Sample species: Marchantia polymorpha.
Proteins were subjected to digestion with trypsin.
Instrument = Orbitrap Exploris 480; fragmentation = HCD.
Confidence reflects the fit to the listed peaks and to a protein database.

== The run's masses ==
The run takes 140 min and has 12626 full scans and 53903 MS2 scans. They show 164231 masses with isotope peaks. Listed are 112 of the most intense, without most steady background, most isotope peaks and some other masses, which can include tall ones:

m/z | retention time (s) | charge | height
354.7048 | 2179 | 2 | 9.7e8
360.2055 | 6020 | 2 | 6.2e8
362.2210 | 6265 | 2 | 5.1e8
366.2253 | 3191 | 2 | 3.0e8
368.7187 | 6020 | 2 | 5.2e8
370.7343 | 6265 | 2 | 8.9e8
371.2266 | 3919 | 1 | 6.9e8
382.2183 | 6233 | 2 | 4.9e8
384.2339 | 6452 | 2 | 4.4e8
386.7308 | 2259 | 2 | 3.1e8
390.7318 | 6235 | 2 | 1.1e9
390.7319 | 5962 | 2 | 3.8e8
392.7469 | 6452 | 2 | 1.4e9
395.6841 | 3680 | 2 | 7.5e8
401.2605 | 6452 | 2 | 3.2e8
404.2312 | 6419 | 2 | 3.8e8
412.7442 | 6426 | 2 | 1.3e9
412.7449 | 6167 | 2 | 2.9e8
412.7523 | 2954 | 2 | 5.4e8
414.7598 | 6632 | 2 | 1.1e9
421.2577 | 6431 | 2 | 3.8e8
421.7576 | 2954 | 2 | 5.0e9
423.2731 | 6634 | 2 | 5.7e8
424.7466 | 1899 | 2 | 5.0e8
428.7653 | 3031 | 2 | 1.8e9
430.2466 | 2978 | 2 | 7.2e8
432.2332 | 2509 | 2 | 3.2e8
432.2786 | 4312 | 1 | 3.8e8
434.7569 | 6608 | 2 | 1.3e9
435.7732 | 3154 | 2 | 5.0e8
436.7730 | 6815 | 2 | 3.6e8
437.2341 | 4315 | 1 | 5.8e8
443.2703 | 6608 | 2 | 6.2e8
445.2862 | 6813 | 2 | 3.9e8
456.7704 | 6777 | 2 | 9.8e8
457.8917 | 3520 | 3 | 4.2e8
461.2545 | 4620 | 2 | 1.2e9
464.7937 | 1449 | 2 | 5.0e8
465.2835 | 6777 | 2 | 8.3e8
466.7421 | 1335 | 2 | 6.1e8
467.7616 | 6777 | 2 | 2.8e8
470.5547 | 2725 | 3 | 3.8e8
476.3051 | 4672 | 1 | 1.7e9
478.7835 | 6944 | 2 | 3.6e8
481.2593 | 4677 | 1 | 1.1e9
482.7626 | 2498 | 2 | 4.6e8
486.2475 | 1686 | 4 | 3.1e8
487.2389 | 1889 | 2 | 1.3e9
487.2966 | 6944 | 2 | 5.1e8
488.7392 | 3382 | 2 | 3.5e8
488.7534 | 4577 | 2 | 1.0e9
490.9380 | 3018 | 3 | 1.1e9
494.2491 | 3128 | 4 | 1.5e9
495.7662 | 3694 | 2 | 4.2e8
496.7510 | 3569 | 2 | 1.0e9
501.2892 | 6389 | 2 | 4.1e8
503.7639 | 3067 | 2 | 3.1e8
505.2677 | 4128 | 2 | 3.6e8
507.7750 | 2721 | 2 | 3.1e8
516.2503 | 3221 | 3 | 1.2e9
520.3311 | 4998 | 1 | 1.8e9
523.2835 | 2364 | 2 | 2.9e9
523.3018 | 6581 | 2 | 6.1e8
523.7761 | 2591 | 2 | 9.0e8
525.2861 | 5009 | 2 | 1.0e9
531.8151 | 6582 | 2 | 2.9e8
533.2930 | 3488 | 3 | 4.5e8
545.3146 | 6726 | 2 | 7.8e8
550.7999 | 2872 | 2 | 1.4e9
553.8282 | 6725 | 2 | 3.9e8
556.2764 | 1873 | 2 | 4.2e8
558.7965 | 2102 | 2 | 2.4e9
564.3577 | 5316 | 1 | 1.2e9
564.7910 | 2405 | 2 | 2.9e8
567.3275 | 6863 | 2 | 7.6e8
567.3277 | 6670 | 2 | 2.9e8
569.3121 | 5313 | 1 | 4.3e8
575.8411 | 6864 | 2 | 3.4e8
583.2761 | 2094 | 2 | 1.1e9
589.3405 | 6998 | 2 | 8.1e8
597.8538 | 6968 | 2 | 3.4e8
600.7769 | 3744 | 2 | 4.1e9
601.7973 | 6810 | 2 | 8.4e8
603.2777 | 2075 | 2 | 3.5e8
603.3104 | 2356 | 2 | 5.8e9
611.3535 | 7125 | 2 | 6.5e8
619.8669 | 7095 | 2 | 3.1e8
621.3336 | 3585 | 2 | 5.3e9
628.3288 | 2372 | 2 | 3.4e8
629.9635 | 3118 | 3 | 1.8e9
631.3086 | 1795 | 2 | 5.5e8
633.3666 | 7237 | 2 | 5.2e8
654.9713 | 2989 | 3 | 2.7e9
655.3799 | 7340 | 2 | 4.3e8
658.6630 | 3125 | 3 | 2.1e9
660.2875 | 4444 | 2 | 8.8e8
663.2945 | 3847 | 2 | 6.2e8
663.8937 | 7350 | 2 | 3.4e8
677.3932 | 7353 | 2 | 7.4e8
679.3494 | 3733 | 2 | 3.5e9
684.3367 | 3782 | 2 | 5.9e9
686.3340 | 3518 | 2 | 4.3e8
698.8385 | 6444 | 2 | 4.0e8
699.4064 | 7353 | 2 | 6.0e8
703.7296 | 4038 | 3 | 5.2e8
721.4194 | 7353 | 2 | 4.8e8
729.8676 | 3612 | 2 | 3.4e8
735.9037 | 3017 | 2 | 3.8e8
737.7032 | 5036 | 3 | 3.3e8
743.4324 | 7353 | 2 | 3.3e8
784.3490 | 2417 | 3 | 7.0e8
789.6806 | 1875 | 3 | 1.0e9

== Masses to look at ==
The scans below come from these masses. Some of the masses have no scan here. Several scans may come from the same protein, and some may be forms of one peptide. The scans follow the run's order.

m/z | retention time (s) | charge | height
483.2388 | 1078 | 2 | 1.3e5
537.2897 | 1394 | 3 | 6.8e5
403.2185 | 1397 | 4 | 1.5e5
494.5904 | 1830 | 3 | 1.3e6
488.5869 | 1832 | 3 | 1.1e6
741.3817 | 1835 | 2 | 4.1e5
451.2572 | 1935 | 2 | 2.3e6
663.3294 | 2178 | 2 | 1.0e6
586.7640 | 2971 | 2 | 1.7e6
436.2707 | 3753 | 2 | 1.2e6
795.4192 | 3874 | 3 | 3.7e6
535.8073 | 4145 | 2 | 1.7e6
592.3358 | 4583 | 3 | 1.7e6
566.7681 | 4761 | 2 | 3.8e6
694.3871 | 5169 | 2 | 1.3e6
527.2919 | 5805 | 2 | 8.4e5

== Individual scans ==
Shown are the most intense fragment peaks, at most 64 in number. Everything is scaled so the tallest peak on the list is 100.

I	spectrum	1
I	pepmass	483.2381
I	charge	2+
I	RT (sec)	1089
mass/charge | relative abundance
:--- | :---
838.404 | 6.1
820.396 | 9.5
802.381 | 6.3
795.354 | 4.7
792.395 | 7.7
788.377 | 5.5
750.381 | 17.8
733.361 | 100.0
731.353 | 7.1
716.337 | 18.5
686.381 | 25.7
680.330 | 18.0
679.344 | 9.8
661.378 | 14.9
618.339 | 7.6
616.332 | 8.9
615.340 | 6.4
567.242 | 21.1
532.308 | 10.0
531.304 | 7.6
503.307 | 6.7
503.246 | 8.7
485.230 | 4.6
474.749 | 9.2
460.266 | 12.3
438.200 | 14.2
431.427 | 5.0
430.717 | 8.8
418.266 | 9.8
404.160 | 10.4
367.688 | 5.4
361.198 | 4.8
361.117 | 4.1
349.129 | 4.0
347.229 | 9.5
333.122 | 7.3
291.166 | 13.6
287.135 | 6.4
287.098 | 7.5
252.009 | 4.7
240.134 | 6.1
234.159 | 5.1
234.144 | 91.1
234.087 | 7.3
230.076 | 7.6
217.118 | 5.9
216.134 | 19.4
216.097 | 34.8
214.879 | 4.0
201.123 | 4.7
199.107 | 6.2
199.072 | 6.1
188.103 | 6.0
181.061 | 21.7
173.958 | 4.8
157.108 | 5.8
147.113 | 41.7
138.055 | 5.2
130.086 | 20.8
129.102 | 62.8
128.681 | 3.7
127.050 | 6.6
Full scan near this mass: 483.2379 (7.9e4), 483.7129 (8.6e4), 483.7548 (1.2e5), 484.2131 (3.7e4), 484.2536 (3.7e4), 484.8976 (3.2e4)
Peak annotations:
ion	m/z
y1-H2O+	129.102
y1-NH3+	130.086
y1+	147.113
a2+	188.103
b2-NH3+	199.072
y4-NH3++	201.123
b2+	216.097
y2-H2O+	216.134
y2-NH3+	217.118
y2+	234.144
b3+	287.135
int(AM[Oxidation]N)	333.122
y3+	347.229
int(AM[Oxidation]NA)	404.160
y4+	418.266
y8-H2O++	430.717
y5+	532.308
y6+	679.344
y7-CH4SO+	686.381
y7-NH3+	733.361
y7+	750.381
Best candidate: SQAM[Oxidation]NALSK
Estimated confidence: 99%
Protein: Major facilitator superfamily (MFS) profile domain-containing protein (AXG93_955s1010, A0A176WJN1)
Likely interfering peptide: RGFVASDSK/2 at m/z 483.75, with b3+ 361.198, b4+ 460.266, b5+ 531.304, b6+ 618.339, b8+ 820.396

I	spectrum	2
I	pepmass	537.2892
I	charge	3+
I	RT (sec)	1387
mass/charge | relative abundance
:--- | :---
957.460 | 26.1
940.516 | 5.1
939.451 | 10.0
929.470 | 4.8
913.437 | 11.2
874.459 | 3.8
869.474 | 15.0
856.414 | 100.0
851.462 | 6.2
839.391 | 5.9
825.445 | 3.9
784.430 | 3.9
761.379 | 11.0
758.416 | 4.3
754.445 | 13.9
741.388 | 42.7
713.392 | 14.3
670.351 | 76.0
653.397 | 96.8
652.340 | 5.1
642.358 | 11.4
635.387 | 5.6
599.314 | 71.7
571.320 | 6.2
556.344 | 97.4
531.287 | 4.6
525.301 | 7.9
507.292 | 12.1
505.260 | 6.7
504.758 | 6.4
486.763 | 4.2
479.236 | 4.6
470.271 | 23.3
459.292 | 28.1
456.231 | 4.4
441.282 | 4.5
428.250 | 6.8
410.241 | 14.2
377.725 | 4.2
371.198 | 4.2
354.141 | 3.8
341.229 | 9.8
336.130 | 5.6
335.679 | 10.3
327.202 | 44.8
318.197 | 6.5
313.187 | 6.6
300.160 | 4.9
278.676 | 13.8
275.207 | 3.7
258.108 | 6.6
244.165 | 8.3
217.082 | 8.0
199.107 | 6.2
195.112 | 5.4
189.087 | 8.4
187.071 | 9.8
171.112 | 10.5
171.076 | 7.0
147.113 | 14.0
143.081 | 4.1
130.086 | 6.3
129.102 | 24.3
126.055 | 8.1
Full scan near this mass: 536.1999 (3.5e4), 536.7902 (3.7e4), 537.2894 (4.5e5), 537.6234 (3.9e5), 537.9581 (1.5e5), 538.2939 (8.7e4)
Peak annotations:
ion	m/z
y1-H2O+	129.102
y1-NH3+	130.086
int(AA)	143.081
y1+	147.113
int(TP-CO)	171.112
int(AD)	187.071
int(DT-CO)	189.087
int(PP)	195.112
int(TP)	199.107
int(DT)	217.082
int(AAD)	258.108
y2+	275.207
y5++	278.676
b5++	300.160
int(PSK)	313.187
y6-H2O++	318.197
y6++	327.202
b6++	335.679
b3+	341.229
b7++	371.198
y7++	377.725
int(PPSK)	410.241
y4-H2O+	441.282
y4+	459.292
b4+	470.271
b9++	479.236
int(PPPSK)	507.292
prec-H2O+++	531.287
y5+	556.344
a5+	571.320
b5+	599.314
y6-H2O+	635.387
a6+	642.358
b6-H2O+	652.340
y6+	653.397
b6+	670.351
a7+	713.392
b7+	741.388
y7+	754.445
b8-NH3+	839.391
y8-H2O+	851.462
b8+	856.414
y8+	869.474
a9+	929.470
b9-H2O+	939.451
y9+	940.516
b9+	957.460
Best candidate: RALEEAADTPPPSKK
Estimated confidence: 99%
Protein: RRM domain-containing protein (AXG93_3040s1150, A0A176VZS7)

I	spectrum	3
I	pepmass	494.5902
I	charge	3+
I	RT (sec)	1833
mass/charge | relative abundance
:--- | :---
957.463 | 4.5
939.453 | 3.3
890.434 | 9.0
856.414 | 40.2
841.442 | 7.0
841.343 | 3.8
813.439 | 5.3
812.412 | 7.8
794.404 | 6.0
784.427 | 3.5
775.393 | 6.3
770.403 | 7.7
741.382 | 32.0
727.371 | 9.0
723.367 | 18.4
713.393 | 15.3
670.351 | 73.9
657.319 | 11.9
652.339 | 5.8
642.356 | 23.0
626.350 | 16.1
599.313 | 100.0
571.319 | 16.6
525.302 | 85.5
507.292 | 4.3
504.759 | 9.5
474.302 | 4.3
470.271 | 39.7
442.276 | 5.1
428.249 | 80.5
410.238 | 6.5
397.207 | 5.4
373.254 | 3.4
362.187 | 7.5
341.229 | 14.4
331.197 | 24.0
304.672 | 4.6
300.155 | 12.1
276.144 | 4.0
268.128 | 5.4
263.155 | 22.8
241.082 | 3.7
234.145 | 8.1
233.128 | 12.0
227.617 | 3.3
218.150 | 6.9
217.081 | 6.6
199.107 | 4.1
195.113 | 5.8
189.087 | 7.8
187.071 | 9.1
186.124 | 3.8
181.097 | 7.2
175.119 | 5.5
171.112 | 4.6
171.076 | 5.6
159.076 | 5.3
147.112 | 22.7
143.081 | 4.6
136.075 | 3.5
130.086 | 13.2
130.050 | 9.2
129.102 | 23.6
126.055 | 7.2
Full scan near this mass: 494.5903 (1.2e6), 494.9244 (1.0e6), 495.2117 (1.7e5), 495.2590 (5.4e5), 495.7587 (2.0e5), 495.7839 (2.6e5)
Compared with scan 2, this peptide measures about 128.10 Da lighter. Recurring here: that scan's b3+, b4+, b5+, b6+, b7+, b8+, b9+ and y1+. Shifted by that mass, divided by the ion's charge: scan 2's y4+ to 331.197 (y3+ here), y5+ to 428.249 (y4+ here), y6+ to 525.302 (y5+ here), y6++ to 263.155 (y5++ here), y7+ to 626.350 (y6+ here).
Peak annotations:
ion	m/z
y1-H2O+	129.102
y1-NH3+	130.086
int(AA)	143.081
y1+	147.112
int(AD-CO)	159.076
int(TP-CO)	171.112
int(TP-H2O)	181.097
int(AD)	187.071
int(DT-CO)	189.087
int(PP)	195.113
int(TP)	199.107
int(DT)	217.081
y2+	234.145
y5++	263.155
y6-H2O++	304.672
y3+	331.197
b3+	341.229
y4-H2O+	410.238
y4+	428.249
a4+	442.276
b4+	470.271
y5-H2O+	507.292
y5+	525.302
a5+	571.319
b5+	599.313
y6+	626.350
a6+	642.356
b6-H2O+	652.339
b6+	670.351
a7+	713.393
b7+	741.382
y8-H2O+	794.404
y8+	812.412
b8+	856.414
b9-H2O+	939.453
b9+	957.463
Best candidate: RALEEAADTPPPSK
Estimated confidence: 99%
Protein: RRM domain-containing protein (AXG93_3040s1150, A0A176VZS7)

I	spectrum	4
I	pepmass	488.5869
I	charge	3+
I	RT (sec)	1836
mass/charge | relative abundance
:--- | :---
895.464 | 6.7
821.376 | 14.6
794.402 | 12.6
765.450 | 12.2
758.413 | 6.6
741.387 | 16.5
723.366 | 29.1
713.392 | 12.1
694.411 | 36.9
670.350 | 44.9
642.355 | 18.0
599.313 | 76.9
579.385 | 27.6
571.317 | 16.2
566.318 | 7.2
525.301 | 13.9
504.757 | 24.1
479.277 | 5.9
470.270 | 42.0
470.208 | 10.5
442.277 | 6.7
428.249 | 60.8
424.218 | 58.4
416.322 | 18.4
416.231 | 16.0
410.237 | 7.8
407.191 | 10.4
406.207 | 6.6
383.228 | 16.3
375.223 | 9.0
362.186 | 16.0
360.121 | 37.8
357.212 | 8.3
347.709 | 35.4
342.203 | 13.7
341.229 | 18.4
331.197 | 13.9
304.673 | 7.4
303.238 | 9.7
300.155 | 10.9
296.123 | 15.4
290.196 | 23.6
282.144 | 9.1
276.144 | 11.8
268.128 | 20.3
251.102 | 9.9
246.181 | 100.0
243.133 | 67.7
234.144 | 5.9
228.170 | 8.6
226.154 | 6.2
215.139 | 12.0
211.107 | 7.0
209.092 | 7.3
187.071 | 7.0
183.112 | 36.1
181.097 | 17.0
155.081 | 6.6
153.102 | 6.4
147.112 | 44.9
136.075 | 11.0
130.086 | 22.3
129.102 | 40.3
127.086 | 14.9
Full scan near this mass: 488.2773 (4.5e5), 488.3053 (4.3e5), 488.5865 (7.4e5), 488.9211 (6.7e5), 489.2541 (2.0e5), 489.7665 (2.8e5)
Relative to scan 3, this peptide measures about 18.01 Da lighter. The peaks in common include that scan's b5+, b6+, b7+, y1+, y2+, y3+, y4+ and y5+. Moved by the same mass: scan 3's y8+ to 794.402.
Peak annotations:
ion	m/z
y1-H2O+	129.102
y1-NH3+	130.086
y1+	147.112
y2+	234.144
int(PPS)	282.144
int(DT[Dehydrated]P)	296.123
y6++	304.673
y3+	331.197
b3+	341.229
y7++	362.186
y4-H2O+	410.237
y9-H2O++	424.218
y4+	428.249
a4+	442.277
b4+	470.270
y5+	525.301
a5+	571.317
b5+	599.313
a6+	642.355
b6+	670.350
a7+	713.392
y7+	723.366
b7+	741.387
y8+	794.402
Best candidate: RALEEAADT[Dehydrated]PPPSK
Estimated confidence: 65%
Competing matches: RALEEAAD[Dehydrated]TPPPSK (confidence 25%)
The doubt is over which residue is modified.
Protein: RRM domain-containing protein (AXG93_3040s1150, A0A176VZS7)

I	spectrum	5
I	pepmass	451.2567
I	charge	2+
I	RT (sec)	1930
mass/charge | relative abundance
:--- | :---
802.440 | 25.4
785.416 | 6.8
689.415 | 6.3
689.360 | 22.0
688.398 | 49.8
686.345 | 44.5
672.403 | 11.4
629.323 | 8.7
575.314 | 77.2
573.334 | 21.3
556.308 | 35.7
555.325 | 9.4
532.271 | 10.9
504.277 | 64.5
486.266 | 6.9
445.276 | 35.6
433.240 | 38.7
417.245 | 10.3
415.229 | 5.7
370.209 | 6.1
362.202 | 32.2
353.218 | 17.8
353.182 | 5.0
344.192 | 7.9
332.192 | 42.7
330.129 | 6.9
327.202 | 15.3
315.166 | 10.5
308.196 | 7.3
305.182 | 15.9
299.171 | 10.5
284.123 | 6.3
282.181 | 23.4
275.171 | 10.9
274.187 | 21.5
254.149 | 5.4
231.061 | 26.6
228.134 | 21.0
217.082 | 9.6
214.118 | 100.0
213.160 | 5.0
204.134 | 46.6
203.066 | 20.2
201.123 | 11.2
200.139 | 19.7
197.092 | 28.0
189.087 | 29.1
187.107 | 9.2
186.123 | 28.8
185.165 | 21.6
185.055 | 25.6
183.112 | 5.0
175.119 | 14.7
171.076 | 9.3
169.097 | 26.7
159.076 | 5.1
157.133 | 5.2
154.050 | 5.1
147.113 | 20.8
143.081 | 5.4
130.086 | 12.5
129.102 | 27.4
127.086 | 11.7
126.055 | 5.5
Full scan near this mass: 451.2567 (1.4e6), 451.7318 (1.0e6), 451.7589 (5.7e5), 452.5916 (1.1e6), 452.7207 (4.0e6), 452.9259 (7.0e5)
Peak annotations:
ion	m/z
y1-H2O+	129.102
y1-NH3+	130.086
int(AA)	143.081
y1+	147.113
int(GT)	159.076
a2+	186.123
y2-NH3+	187.107
b2-NH3+	197.092
int(NL-CO)	200.139
y2+	204.134
b2+	214.118
int(NL)	228.134
int(NLA)	299.171
y3+	305.182
b3+	327.202
y4-H2O+	344.192
y4+	362.202
int(NLAA)	370.209
y5-H2O+	415.229
y5+	433.240
y6-H2O+	486.266
y6+	504.277
y7+	575.314
y8+	688.398
y9-NH3+	785.416
y9+	802.440
Best candidate: VNLAAAGTGK
Estimated confidence: 99%
Protein: RRM domain-containing protein (AXG93_3040s1150, A0A176VZS7)

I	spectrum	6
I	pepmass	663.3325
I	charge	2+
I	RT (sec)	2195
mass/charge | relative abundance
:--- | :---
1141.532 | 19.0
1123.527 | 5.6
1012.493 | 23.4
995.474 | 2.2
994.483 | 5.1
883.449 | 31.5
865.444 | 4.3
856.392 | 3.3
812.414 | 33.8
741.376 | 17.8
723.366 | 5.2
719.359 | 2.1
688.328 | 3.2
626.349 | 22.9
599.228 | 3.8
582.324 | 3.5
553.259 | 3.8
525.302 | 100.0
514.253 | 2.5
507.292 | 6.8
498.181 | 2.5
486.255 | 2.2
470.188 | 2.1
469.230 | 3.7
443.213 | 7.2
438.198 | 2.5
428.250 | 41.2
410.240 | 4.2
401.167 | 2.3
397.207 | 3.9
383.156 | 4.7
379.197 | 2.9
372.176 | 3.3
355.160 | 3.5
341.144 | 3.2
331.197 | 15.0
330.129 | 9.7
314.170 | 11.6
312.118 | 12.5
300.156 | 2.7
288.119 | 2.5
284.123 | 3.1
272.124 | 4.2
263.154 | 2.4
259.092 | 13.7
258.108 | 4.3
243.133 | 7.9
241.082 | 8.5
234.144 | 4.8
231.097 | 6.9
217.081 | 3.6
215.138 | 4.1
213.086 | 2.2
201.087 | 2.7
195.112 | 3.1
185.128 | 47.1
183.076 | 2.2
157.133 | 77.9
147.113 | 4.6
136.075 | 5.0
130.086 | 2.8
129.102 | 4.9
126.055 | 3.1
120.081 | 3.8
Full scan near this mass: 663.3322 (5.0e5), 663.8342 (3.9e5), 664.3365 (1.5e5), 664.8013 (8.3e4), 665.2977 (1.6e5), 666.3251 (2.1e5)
Compared with scan 3, this peptide measures about 156.10 Da lighter. The peaks in common include scan 3's y1+, y2+, y3+, y4+, y5+, y6+ and y8+. Shifted by that mass: scan 3's b3+ to 185.128 (b2+ here), b4+ to 314.170 (b3+ here), b5+ to 443.213 (b4+ here), b6+ to 514.253 (b5+ here).
Peak annotations:
ion	m/z
y1-H2O+	129.102
y1-NH3+	130.086
y1+	147.113
a2+	157.133
int(EA-H2O)	183.076
b2+	185.128
int(PP)	195.112
int(EA)	201.087
int(LE-CO)	215.138
int(DT)	217.081
int(EE-CO)	231.097
y2+	234.144
int(EE-H2O)	241.082
int(LE)	243.133
int(AAD)	258.108
int(EE)	259.092
int(EAA)	272.124
int(ADT)	288.119
int(EEA-H2O)	312.118
b3+	314.170
int(EEA)	330.129
y3+	331.197
int(LEE)	372.176
int(PPPS)	379.197
int(EEAA)	401.167
y4-H2O+	410.240
y4+	428.250
b4+	443.213
a5+	486.255
y5-H2O+	507.292
b5+	514.253
y5+	525.302
y6+	626.349
y7-H2O+	723.366
y7+	741.376
y8+	812.414
y9-H2O+	865.444
y9+	883.449
y10-H2O+	994.483
b10+	995.474
y10+	1012.493
y11-H2O+	1123.527
y11+	1141.532
Best candidate: ALEEAADTPPPSK
Estimated confidence: 99%
Protein: RRM domain-containing protein (AXG93_3040s1150, A0A176VZS7)

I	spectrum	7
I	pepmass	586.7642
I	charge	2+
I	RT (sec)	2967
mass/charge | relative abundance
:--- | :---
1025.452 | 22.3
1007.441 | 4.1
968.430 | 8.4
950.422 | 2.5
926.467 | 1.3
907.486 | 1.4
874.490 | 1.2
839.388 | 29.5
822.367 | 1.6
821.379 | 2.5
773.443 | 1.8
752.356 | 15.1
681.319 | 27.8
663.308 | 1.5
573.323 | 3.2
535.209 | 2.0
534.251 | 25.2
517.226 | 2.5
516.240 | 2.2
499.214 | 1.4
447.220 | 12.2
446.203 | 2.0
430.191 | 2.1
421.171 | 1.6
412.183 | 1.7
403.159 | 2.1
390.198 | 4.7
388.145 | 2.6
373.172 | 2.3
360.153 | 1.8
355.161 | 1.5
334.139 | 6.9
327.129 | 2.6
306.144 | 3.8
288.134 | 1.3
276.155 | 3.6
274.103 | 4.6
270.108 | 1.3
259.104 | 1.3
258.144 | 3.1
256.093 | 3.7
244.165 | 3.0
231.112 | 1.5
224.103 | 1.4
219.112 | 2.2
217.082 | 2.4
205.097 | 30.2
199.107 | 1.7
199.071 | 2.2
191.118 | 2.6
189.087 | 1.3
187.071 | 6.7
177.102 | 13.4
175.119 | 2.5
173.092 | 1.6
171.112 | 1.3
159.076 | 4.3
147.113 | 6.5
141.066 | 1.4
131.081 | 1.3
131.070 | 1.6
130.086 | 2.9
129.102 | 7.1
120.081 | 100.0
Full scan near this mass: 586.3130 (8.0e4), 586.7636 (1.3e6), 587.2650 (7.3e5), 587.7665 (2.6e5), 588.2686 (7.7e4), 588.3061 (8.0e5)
Peak annotations:
ion	m/z
imm(F)	120.081
y1-H2O+	129.102
y1-NH3+	130.086
int(SA-CO)	131.081
int(SA-H2O)	141.066
y1+	147.113
int(SA)	159.076
a2+	177.102
int(GE)	187.071
int(ES-CO)	189.087
int(AF-CO)	191.118
int(ES-H2O)	199.071
b2+	205.097
int(ES)	217.082
int(AF)	219.112
int(GES-H2O)	256.093
y2-H2O+	258.144
int(SGN)	259.104
int(GES)	274.103
y2+	276.155
a3+	306.144
b3+	334.139
y3-NH3+	373.172
int(SGNE)	388.145
y3+	390.198
b4-H2O+	403.159
b4+	421.171
y4-NH3+	430.191
y4+	447.220
y5-H2O+	516.240
y5-NH3+	517.226
y5+	534.251
y6-H2O+	663.308
y6+	681.319
y7+	752.356
y8-H2O+	821.379
y8-NH3+	822.367
y8+	839.388
y9-H2O+	950.422
y9+	968.430
y10-H2O+	1007.441
y10+	1025.452
Best candidate: FGESAFSGNEK
Estimated confidence: 99%
Protein: Protein kinase domain-containing protein (AXG93_3943s1050, A0A176WD77)

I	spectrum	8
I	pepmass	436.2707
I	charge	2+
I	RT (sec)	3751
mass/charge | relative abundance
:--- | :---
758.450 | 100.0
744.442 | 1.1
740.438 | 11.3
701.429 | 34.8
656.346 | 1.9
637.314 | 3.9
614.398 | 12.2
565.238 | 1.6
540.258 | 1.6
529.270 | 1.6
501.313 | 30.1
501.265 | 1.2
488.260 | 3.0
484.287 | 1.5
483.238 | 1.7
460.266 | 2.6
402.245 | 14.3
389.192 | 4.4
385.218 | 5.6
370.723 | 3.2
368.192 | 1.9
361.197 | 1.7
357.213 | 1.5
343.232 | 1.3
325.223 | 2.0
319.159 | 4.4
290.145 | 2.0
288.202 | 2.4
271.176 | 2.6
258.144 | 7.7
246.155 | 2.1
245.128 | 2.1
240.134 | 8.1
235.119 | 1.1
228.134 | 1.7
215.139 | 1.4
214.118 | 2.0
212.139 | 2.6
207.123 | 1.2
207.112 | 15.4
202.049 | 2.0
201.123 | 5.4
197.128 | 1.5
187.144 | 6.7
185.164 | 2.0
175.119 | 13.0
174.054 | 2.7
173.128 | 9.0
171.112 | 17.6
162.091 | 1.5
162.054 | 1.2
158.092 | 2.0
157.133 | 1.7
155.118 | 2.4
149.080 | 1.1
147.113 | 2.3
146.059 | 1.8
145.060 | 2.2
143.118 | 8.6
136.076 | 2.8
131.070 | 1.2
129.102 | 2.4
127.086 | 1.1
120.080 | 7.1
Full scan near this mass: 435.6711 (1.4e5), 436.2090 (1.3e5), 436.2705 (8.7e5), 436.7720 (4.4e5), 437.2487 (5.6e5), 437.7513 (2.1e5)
Peak annotations:
ion	m/z
a2+	143.118
int(GS)	145.060
y1-NH3+	158.092
b2+	171.112
int(SL-CO)	173.128
y1+	175.119
int(SL)	201.123
int(VN)	214.118
int(NL)	228.134
b3-H2O+	240.134
b3+	258.144
y2-NH3+	271.176
y2+	288.202
int(GSLV)	357.213
y7-H2O++	370.723
y3-NH3+	385.218
y3+	402.245
y4-NH3+	484.287
y4+	501.313
y5+	614.398
y6+	701.429
y7-H2O+	740.438
y7+	758.450
Best candidate: IGSLVNLR
Estimated confidence: 99%
Protein: Protein kinase domain-containing protein (AXG93_3943s1050, A0A176WD77)

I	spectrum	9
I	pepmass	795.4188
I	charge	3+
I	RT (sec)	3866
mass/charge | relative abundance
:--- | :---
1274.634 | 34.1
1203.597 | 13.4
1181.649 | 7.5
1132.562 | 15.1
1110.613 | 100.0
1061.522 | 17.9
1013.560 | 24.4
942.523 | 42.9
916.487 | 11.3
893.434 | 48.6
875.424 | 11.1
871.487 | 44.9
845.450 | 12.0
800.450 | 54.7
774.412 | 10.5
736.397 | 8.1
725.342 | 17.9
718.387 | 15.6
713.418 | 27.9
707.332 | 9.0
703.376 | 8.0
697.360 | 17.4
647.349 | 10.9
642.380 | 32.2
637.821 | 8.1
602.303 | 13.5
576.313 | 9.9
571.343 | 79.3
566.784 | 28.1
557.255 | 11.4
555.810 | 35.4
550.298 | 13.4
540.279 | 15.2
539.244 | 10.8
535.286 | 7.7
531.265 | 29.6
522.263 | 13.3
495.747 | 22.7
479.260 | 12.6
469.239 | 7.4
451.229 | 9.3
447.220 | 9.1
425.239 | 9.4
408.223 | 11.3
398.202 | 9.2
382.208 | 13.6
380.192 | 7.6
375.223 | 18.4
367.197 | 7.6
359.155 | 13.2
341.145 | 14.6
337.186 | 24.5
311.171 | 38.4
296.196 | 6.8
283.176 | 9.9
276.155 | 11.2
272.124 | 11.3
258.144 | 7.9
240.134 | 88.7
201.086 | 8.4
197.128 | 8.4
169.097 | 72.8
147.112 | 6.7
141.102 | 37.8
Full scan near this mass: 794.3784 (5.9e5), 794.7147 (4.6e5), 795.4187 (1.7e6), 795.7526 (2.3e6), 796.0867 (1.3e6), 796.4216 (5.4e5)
Peak annotations:
ion	m/z
int(PA-CO)	141.102
y1+	147.112
int(PA)	169.097
int(PV)	197.128
b2+	201.086
int(APA)	240.134
y2-H2O+	258.144
b3+	272.124
y2+	276.155
int(PVV)	296.196
int(APAA)	311.171
int(PAPA)	337.186
b4-H2O+	341.145
b4+	359.155
int(PTPA)	367.197
y3+	375.223
int(PAAAA)	382.208
int(PAAAS)	398.202
int(PAPAA)	408.223
int(PVVE)	425.239
int(PAAASA)	469.239
int(PAPAAA)	479.260
int(PTPAPA)	535.286
b6-H2O+	539.244
y12++	555.810
b6+	557.255
y5+	571.343
y6+	642.380
b8-H2O+	707.332
y7+	713.418
b8+	725.342
y8+	800.450
y9+	871.487
b10-H2O+	875.424
b10+	893.434
y10+	942.523
y11+	1013.560
b12+	1061.522
y12+	1110.613
b13+	1132.562
y13+	1181.649
b14+	1203.597
b15+	1274.634
Best candidate: EAASPTPAPAPAAAAPAAASAAPVVEK
Estimated confidence: 95%
Protein: CRAL-TRIO domain-containing protein (AXG93_725s1190, A0A176WE05)

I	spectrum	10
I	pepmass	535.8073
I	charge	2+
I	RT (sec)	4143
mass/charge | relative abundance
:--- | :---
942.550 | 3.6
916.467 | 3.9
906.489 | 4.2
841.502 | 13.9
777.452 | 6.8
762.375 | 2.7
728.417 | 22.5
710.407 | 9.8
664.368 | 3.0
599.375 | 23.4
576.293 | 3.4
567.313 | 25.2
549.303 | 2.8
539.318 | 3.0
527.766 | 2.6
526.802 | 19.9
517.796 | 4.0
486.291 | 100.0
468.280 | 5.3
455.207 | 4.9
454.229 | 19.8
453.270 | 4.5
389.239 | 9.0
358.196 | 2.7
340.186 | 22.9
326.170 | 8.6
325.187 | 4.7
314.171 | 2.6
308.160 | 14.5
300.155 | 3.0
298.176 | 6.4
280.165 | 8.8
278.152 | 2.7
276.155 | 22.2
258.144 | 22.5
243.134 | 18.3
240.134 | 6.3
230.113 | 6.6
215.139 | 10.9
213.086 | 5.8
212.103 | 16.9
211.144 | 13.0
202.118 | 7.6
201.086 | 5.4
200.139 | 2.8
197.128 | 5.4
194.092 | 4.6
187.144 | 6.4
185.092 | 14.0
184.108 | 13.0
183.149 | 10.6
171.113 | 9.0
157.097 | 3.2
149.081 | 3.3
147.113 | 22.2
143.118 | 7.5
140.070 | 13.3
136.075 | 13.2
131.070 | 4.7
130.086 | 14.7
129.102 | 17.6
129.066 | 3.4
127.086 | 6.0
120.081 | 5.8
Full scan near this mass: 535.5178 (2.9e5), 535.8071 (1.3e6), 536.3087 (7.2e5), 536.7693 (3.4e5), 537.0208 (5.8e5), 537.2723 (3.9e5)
Peak annotations:
ion	m/z
y1-H2O+	129.102
y1-NH3+	130.086
y1+	147.113
int(IP-CO)	183.149
int(TI-CO)	187.144
int(TI-H2O)	197.128
a2+	202.118
int(IP)	211.144
b2-H2O+	212.103
b2-NH3+	213.086
int(TI)	215.139
b2+	230.113
int(IE)	243.134
y2-H2O+	258.144
y2+	276.155
b3-H2O+	325.187
b3-NH3+	326.170
int(EIP)	340.186
y3+	389.239
int(IEIP)	453.270
b4-H2O+	454.229
y4-H2O+	468.280
y4+	486.291
prec-H2O++	526.802
b5-H2O+	567.313
y5+	599.375
b6-H2O+	664.368
y6-H2O+	710.407
y6+	728.417
b7-H2O+	777.452
y7+	841.502
b8-H2O+	906.489
y8+	942.550
Best candidate: QTIEIPLEK
Estimated confidence: 99%
Protein: CRAL-TRIO domain-containing protein (AXG93_725s1190, A0A176WE05)

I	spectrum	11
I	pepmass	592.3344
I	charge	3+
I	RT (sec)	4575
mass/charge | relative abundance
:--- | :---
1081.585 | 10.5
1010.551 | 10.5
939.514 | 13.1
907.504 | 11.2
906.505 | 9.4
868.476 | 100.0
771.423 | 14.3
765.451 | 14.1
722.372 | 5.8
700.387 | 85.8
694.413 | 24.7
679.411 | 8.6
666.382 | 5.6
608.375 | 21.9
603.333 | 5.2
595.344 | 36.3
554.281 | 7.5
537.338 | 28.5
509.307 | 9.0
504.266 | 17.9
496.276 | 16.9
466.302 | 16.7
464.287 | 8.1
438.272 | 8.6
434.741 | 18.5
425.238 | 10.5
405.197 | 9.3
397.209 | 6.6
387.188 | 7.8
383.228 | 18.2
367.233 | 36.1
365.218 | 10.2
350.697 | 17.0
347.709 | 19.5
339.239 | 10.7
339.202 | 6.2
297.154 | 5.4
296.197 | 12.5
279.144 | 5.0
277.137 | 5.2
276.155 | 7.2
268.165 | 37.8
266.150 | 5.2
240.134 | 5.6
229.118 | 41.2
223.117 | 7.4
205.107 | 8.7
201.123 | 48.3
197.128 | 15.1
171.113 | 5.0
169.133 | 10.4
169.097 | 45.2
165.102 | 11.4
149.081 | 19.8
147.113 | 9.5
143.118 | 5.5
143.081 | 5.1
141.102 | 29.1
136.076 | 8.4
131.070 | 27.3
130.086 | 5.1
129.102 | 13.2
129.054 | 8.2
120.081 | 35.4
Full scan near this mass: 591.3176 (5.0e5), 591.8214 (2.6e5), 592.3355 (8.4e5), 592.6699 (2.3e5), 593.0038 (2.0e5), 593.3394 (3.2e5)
Peak annotations:
ion	m/z
y1-H2O+	129.102
y1-NH3+	130.086
int(PA-CO)	141.102
int(AA)	143.081
int(AV-CO)	143.118
y1+	147.113
int(PA)	169.097
int(PV-CO)	169.133
int(AV)	171.113
int(PV)	197.128
a2+	201.123
b2+	229.118
int(AAP)	240.134
int(PAP)	266.150
int(PAV)	268.165
y2+	276.155
int(PVV)	296.197
y6++	350.697
int(PAPV)	365.218
int(PAVV)	367.233
y3-H2O+	387.188
b4+	397.209
y3+	405.197
int(PVVE)	425.238
y8++	434.741
int(PAPVV)	464.287
int(PAVVV)	466.302
b5+	496.276
y4+	504.266
int(PAVVVA)	537.338
int(PVVEE)	554.281
b6+	595.344
y5+	603.333
b7+	694.413
y6+	700.387
b8+	765.451
y7+	771.423
y8+	868.476
y9+	939.514
y10+	1010.551
y11+	1081.585
Best candidate: VEPAVVVAAAPAPVVEEK
Estimated confidence: 99%
Protein: CRAL-TRIO domain-containing protein (AXG93_725s1190, A0A176WE05)

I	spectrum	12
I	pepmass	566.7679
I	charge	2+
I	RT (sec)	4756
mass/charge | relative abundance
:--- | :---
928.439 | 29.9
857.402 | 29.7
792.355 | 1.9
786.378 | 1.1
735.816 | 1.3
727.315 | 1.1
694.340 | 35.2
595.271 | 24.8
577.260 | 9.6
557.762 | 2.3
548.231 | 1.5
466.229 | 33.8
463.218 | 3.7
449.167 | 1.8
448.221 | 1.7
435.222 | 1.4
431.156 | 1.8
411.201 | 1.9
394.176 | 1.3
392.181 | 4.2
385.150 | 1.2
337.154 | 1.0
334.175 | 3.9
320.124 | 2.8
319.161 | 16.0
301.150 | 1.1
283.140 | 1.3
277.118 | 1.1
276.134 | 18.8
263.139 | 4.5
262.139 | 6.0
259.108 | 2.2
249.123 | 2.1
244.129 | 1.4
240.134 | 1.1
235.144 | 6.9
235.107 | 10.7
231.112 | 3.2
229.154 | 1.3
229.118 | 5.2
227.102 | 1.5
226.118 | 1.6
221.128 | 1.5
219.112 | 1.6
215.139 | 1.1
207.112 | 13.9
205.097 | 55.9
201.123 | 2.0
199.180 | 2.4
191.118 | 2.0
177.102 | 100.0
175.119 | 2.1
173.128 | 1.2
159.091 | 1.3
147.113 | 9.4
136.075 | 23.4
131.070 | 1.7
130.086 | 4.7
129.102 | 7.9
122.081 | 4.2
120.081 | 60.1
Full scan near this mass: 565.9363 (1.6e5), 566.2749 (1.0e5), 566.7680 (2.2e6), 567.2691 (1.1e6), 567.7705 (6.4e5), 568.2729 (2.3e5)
Peak annotations:
ion	m/z
imm(F)	120.081
y1-H2O+	129.102
y1-NH3+	130.086
imm(Y)	136.075
y1+	147.113
a2+	177.102
int(FA-CO)	191.118
int(VE-CO)	201.123
b2+	205.097
int(AY-CO)	207.112
int(FA)	219.112
int(VE)	229.118
int(AY)	235.107
int(YV-CO)	235.144
y2-H2O+	244.129
int(EF-CO)	249.123
int(EF-H2O)	259.108
y2+	262.139
int(YV)	263.139
b3+	276.134
int(EF)	277.118
y3-H2O+	301.150
y3+	319.161
int(FGD)	320.124
int(AYV)	334.175
int(YVE)	392.181
y4-H2O+	448.221
int(EFGD)	449.167
int(AYVE)	463.218
y4+	466.229
prec-H2O++	557.762
y5-H2O+	577.260
y5+	595.271
y6+	694.340
y7+	857.402
y8+	928.439
Best candidate: GFAYVEFGDK
Estimated confidence: 99%
Protein: RRM domain-containing protein (AXG93_3040s1150, A0A176VZS7)

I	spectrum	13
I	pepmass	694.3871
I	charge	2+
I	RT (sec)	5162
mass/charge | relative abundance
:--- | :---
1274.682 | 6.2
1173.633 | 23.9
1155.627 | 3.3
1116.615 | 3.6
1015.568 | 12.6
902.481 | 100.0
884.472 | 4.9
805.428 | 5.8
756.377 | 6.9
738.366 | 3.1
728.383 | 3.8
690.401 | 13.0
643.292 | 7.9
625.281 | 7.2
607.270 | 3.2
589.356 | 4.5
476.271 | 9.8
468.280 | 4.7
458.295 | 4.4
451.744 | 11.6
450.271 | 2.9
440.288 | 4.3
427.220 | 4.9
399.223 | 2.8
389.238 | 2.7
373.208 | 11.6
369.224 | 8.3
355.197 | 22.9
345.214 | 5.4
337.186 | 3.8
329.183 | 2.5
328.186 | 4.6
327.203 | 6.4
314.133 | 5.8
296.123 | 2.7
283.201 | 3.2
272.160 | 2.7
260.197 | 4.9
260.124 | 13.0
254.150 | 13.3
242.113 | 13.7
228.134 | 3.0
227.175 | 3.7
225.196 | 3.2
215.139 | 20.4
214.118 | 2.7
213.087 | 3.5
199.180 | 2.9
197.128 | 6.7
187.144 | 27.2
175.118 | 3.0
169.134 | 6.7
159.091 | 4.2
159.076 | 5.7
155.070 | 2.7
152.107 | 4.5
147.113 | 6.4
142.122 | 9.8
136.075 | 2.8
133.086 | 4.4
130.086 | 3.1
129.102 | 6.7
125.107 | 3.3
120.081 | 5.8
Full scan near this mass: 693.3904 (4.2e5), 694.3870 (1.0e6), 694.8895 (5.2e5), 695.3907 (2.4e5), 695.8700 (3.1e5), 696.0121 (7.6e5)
Peak annotations:
ion	m/z
y1-H2O+	129.102
y1-NH3+	130.086
y1+	147.113
int(TG)	159.076
a2+	187.144
b2-H2O+	197.128
int(PD)	213.087
b2+	215.139
int(TGT-H2O)	242.113
b3-H2O+	254.150
int(TGT)	260.124
y2+	260.197
b3+	272.160
int(PDT-H2O)	296.123
int(PDT)	314.133
a4+	345.214
b4-H2O+	355.197
b4+	373.208
y3+	389.238
int(TLPD)	427.220
y8++	451.744
b5-H2O+	468.280
y4+	476.271
y5+	589.356
int(PDTLSE)	643.292
y6+	690.401
y7+	805.428
y8-H2O+	884.472
y8+	902.481
y9+	1015.568
y10+	1116.615
y11-H2O+	1155.627
y11+	1173.633
y12+	1274.682
Best candidate: LTGTLPDTLSELK
Estimated confidence: 99%
Protein: Protein kinase domain-containing protein (AXG93_3943s1050, A0A176WD77)

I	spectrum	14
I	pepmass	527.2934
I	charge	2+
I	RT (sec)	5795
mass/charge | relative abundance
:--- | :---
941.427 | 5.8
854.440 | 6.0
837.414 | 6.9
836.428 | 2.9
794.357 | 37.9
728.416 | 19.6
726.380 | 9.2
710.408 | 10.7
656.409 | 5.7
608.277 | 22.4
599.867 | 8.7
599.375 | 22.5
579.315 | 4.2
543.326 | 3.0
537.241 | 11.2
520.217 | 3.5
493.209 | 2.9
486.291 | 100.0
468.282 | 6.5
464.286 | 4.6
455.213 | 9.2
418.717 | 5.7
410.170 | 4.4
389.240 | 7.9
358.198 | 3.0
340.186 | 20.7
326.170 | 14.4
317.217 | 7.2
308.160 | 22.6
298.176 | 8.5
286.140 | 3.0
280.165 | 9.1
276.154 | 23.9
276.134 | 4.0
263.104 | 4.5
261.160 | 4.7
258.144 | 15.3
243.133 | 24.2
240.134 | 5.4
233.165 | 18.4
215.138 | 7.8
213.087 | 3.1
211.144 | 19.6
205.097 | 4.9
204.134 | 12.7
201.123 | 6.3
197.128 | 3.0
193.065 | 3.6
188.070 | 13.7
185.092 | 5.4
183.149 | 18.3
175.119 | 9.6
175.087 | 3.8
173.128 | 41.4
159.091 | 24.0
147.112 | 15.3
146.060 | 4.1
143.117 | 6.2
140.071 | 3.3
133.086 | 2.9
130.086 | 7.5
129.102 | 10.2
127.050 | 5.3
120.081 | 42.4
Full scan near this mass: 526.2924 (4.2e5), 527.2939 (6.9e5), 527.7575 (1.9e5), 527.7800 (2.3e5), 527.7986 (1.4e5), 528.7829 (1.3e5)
Against scan 10, the neutral mass is about 17.03 Da lighter. Recurring here: scan 10's y1+, y2+, y3+, y4+, y5+ and y6+. Moved by the same mass: scan 10's b2+ to 213.087.
Peak annotations:
ion	m/z
y1-H2O+	129.102
y1-NH3+	130.086
y1+	147.112
a2+	185.092
b2+	213.087
y2-H2O+	258.144
y2+	276.154
a3+	298.176
b3-H2O+	308.160
b3+	326.170
int(EIP)	340.186
y3+	389.240
b4+	455.213
y4-H2O+	468.282
y4+	486.291
y5+	599.375
y6-H2O+	710.408
y6+	728.416
Best candidate: [Gln->pyro-Glu]-QTIEIPLEK
Estimated confidence: 99%
Protein: CRAL-TRIO domain-containing protein (AXG93_725s1190, A0A176WE05)

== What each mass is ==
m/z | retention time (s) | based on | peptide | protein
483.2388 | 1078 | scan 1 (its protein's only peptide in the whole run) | SQAM[Oxidation]NALSK | Major facilitator superfamily (MFS) profile domain-containing protein (A0A176WJN1) (rests on one peptide)
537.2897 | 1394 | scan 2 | RALEEAADTPPPSKK | RRM domain-containing protein (A0A176VZS7)
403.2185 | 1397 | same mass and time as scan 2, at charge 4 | RALEEAADTPPPSKK | RRM domain-containing protein (A0A176VZS7)
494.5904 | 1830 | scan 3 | RALEEAADTPPPSK | RRM domain-containing protein (A0A176VZS7)
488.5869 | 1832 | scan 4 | RALEEAADT[Dehydrated]PPPSK (site uncertain) | RRM domain-containing protein (A0A176VZS7)
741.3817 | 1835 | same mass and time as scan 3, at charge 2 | RALEEAADTPPPSK | RRM domain-containing protein (A0A176VZS7)
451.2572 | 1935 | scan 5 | VNLAAAGTGK | RRM domain-containing protein (A0A176VZS7)
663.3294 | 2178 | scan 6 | ALEEAADTPPPSK | RRM domain-containing protein (A0A176VZS7)
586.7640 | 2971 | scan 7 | FGESAFSGNEK | Protein kinase domain-containing protein (A0A176WD77)
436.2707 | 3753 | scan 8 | IGSLVNLR | Protein kinase domain-containing protein (A0A176WD77)
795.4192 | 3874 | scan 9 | EAASPTPAPAPAAAAPAAASAAPVVEK | CRAL-TRIO domain-containing protein (A0A176WE05)
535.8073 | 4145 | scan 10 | QTIEIPLEK | CRAL-TRIO domain-containing protein (A0A176WE05)
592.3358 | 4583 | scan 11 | VEPAVVVAAAPAPVVEEK | CRAL-TRIO domain-containing protein (A0A176WE05)
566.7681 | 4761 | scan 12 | GFAYVEFGDK | RRM domain-containing protein (A0A176VZS7)
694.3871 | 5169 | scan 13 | LTGTLPDTLSELK | Protein kinase domain-containing protein (A0A176WD77)
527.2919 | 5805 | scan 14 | [Gln->pyro-Glu]-QTIEIPLEK | CRAL-TRIO domain-containing protein (A0A176WE05)

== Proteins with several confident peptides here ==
- Scans 2, 3, 4, 5, 6 and 12: 5 peptides of RRM domain-containing protein (AXG93_3040s1150, A0A176VZS7). These scans cover residues 28-42, 453-462 and 555-564 of its 570 residues.
- Scans 7, 8 and 13: 3 peptides of Protein kinase domain-containing protein (AXG93_3943s1050, A0A176WD77). These scans cover residues 564-571, 580-592 and 637-647 of its 1167 residues.
- Scans 9, 10, 11 and 14: 3 peptides of CRAL-TRIO domain-containing protein (AXG93_725s1190, A0A176WE05). These scans cover residues 331-357, 361-378 and 679-687 of its 769 residues.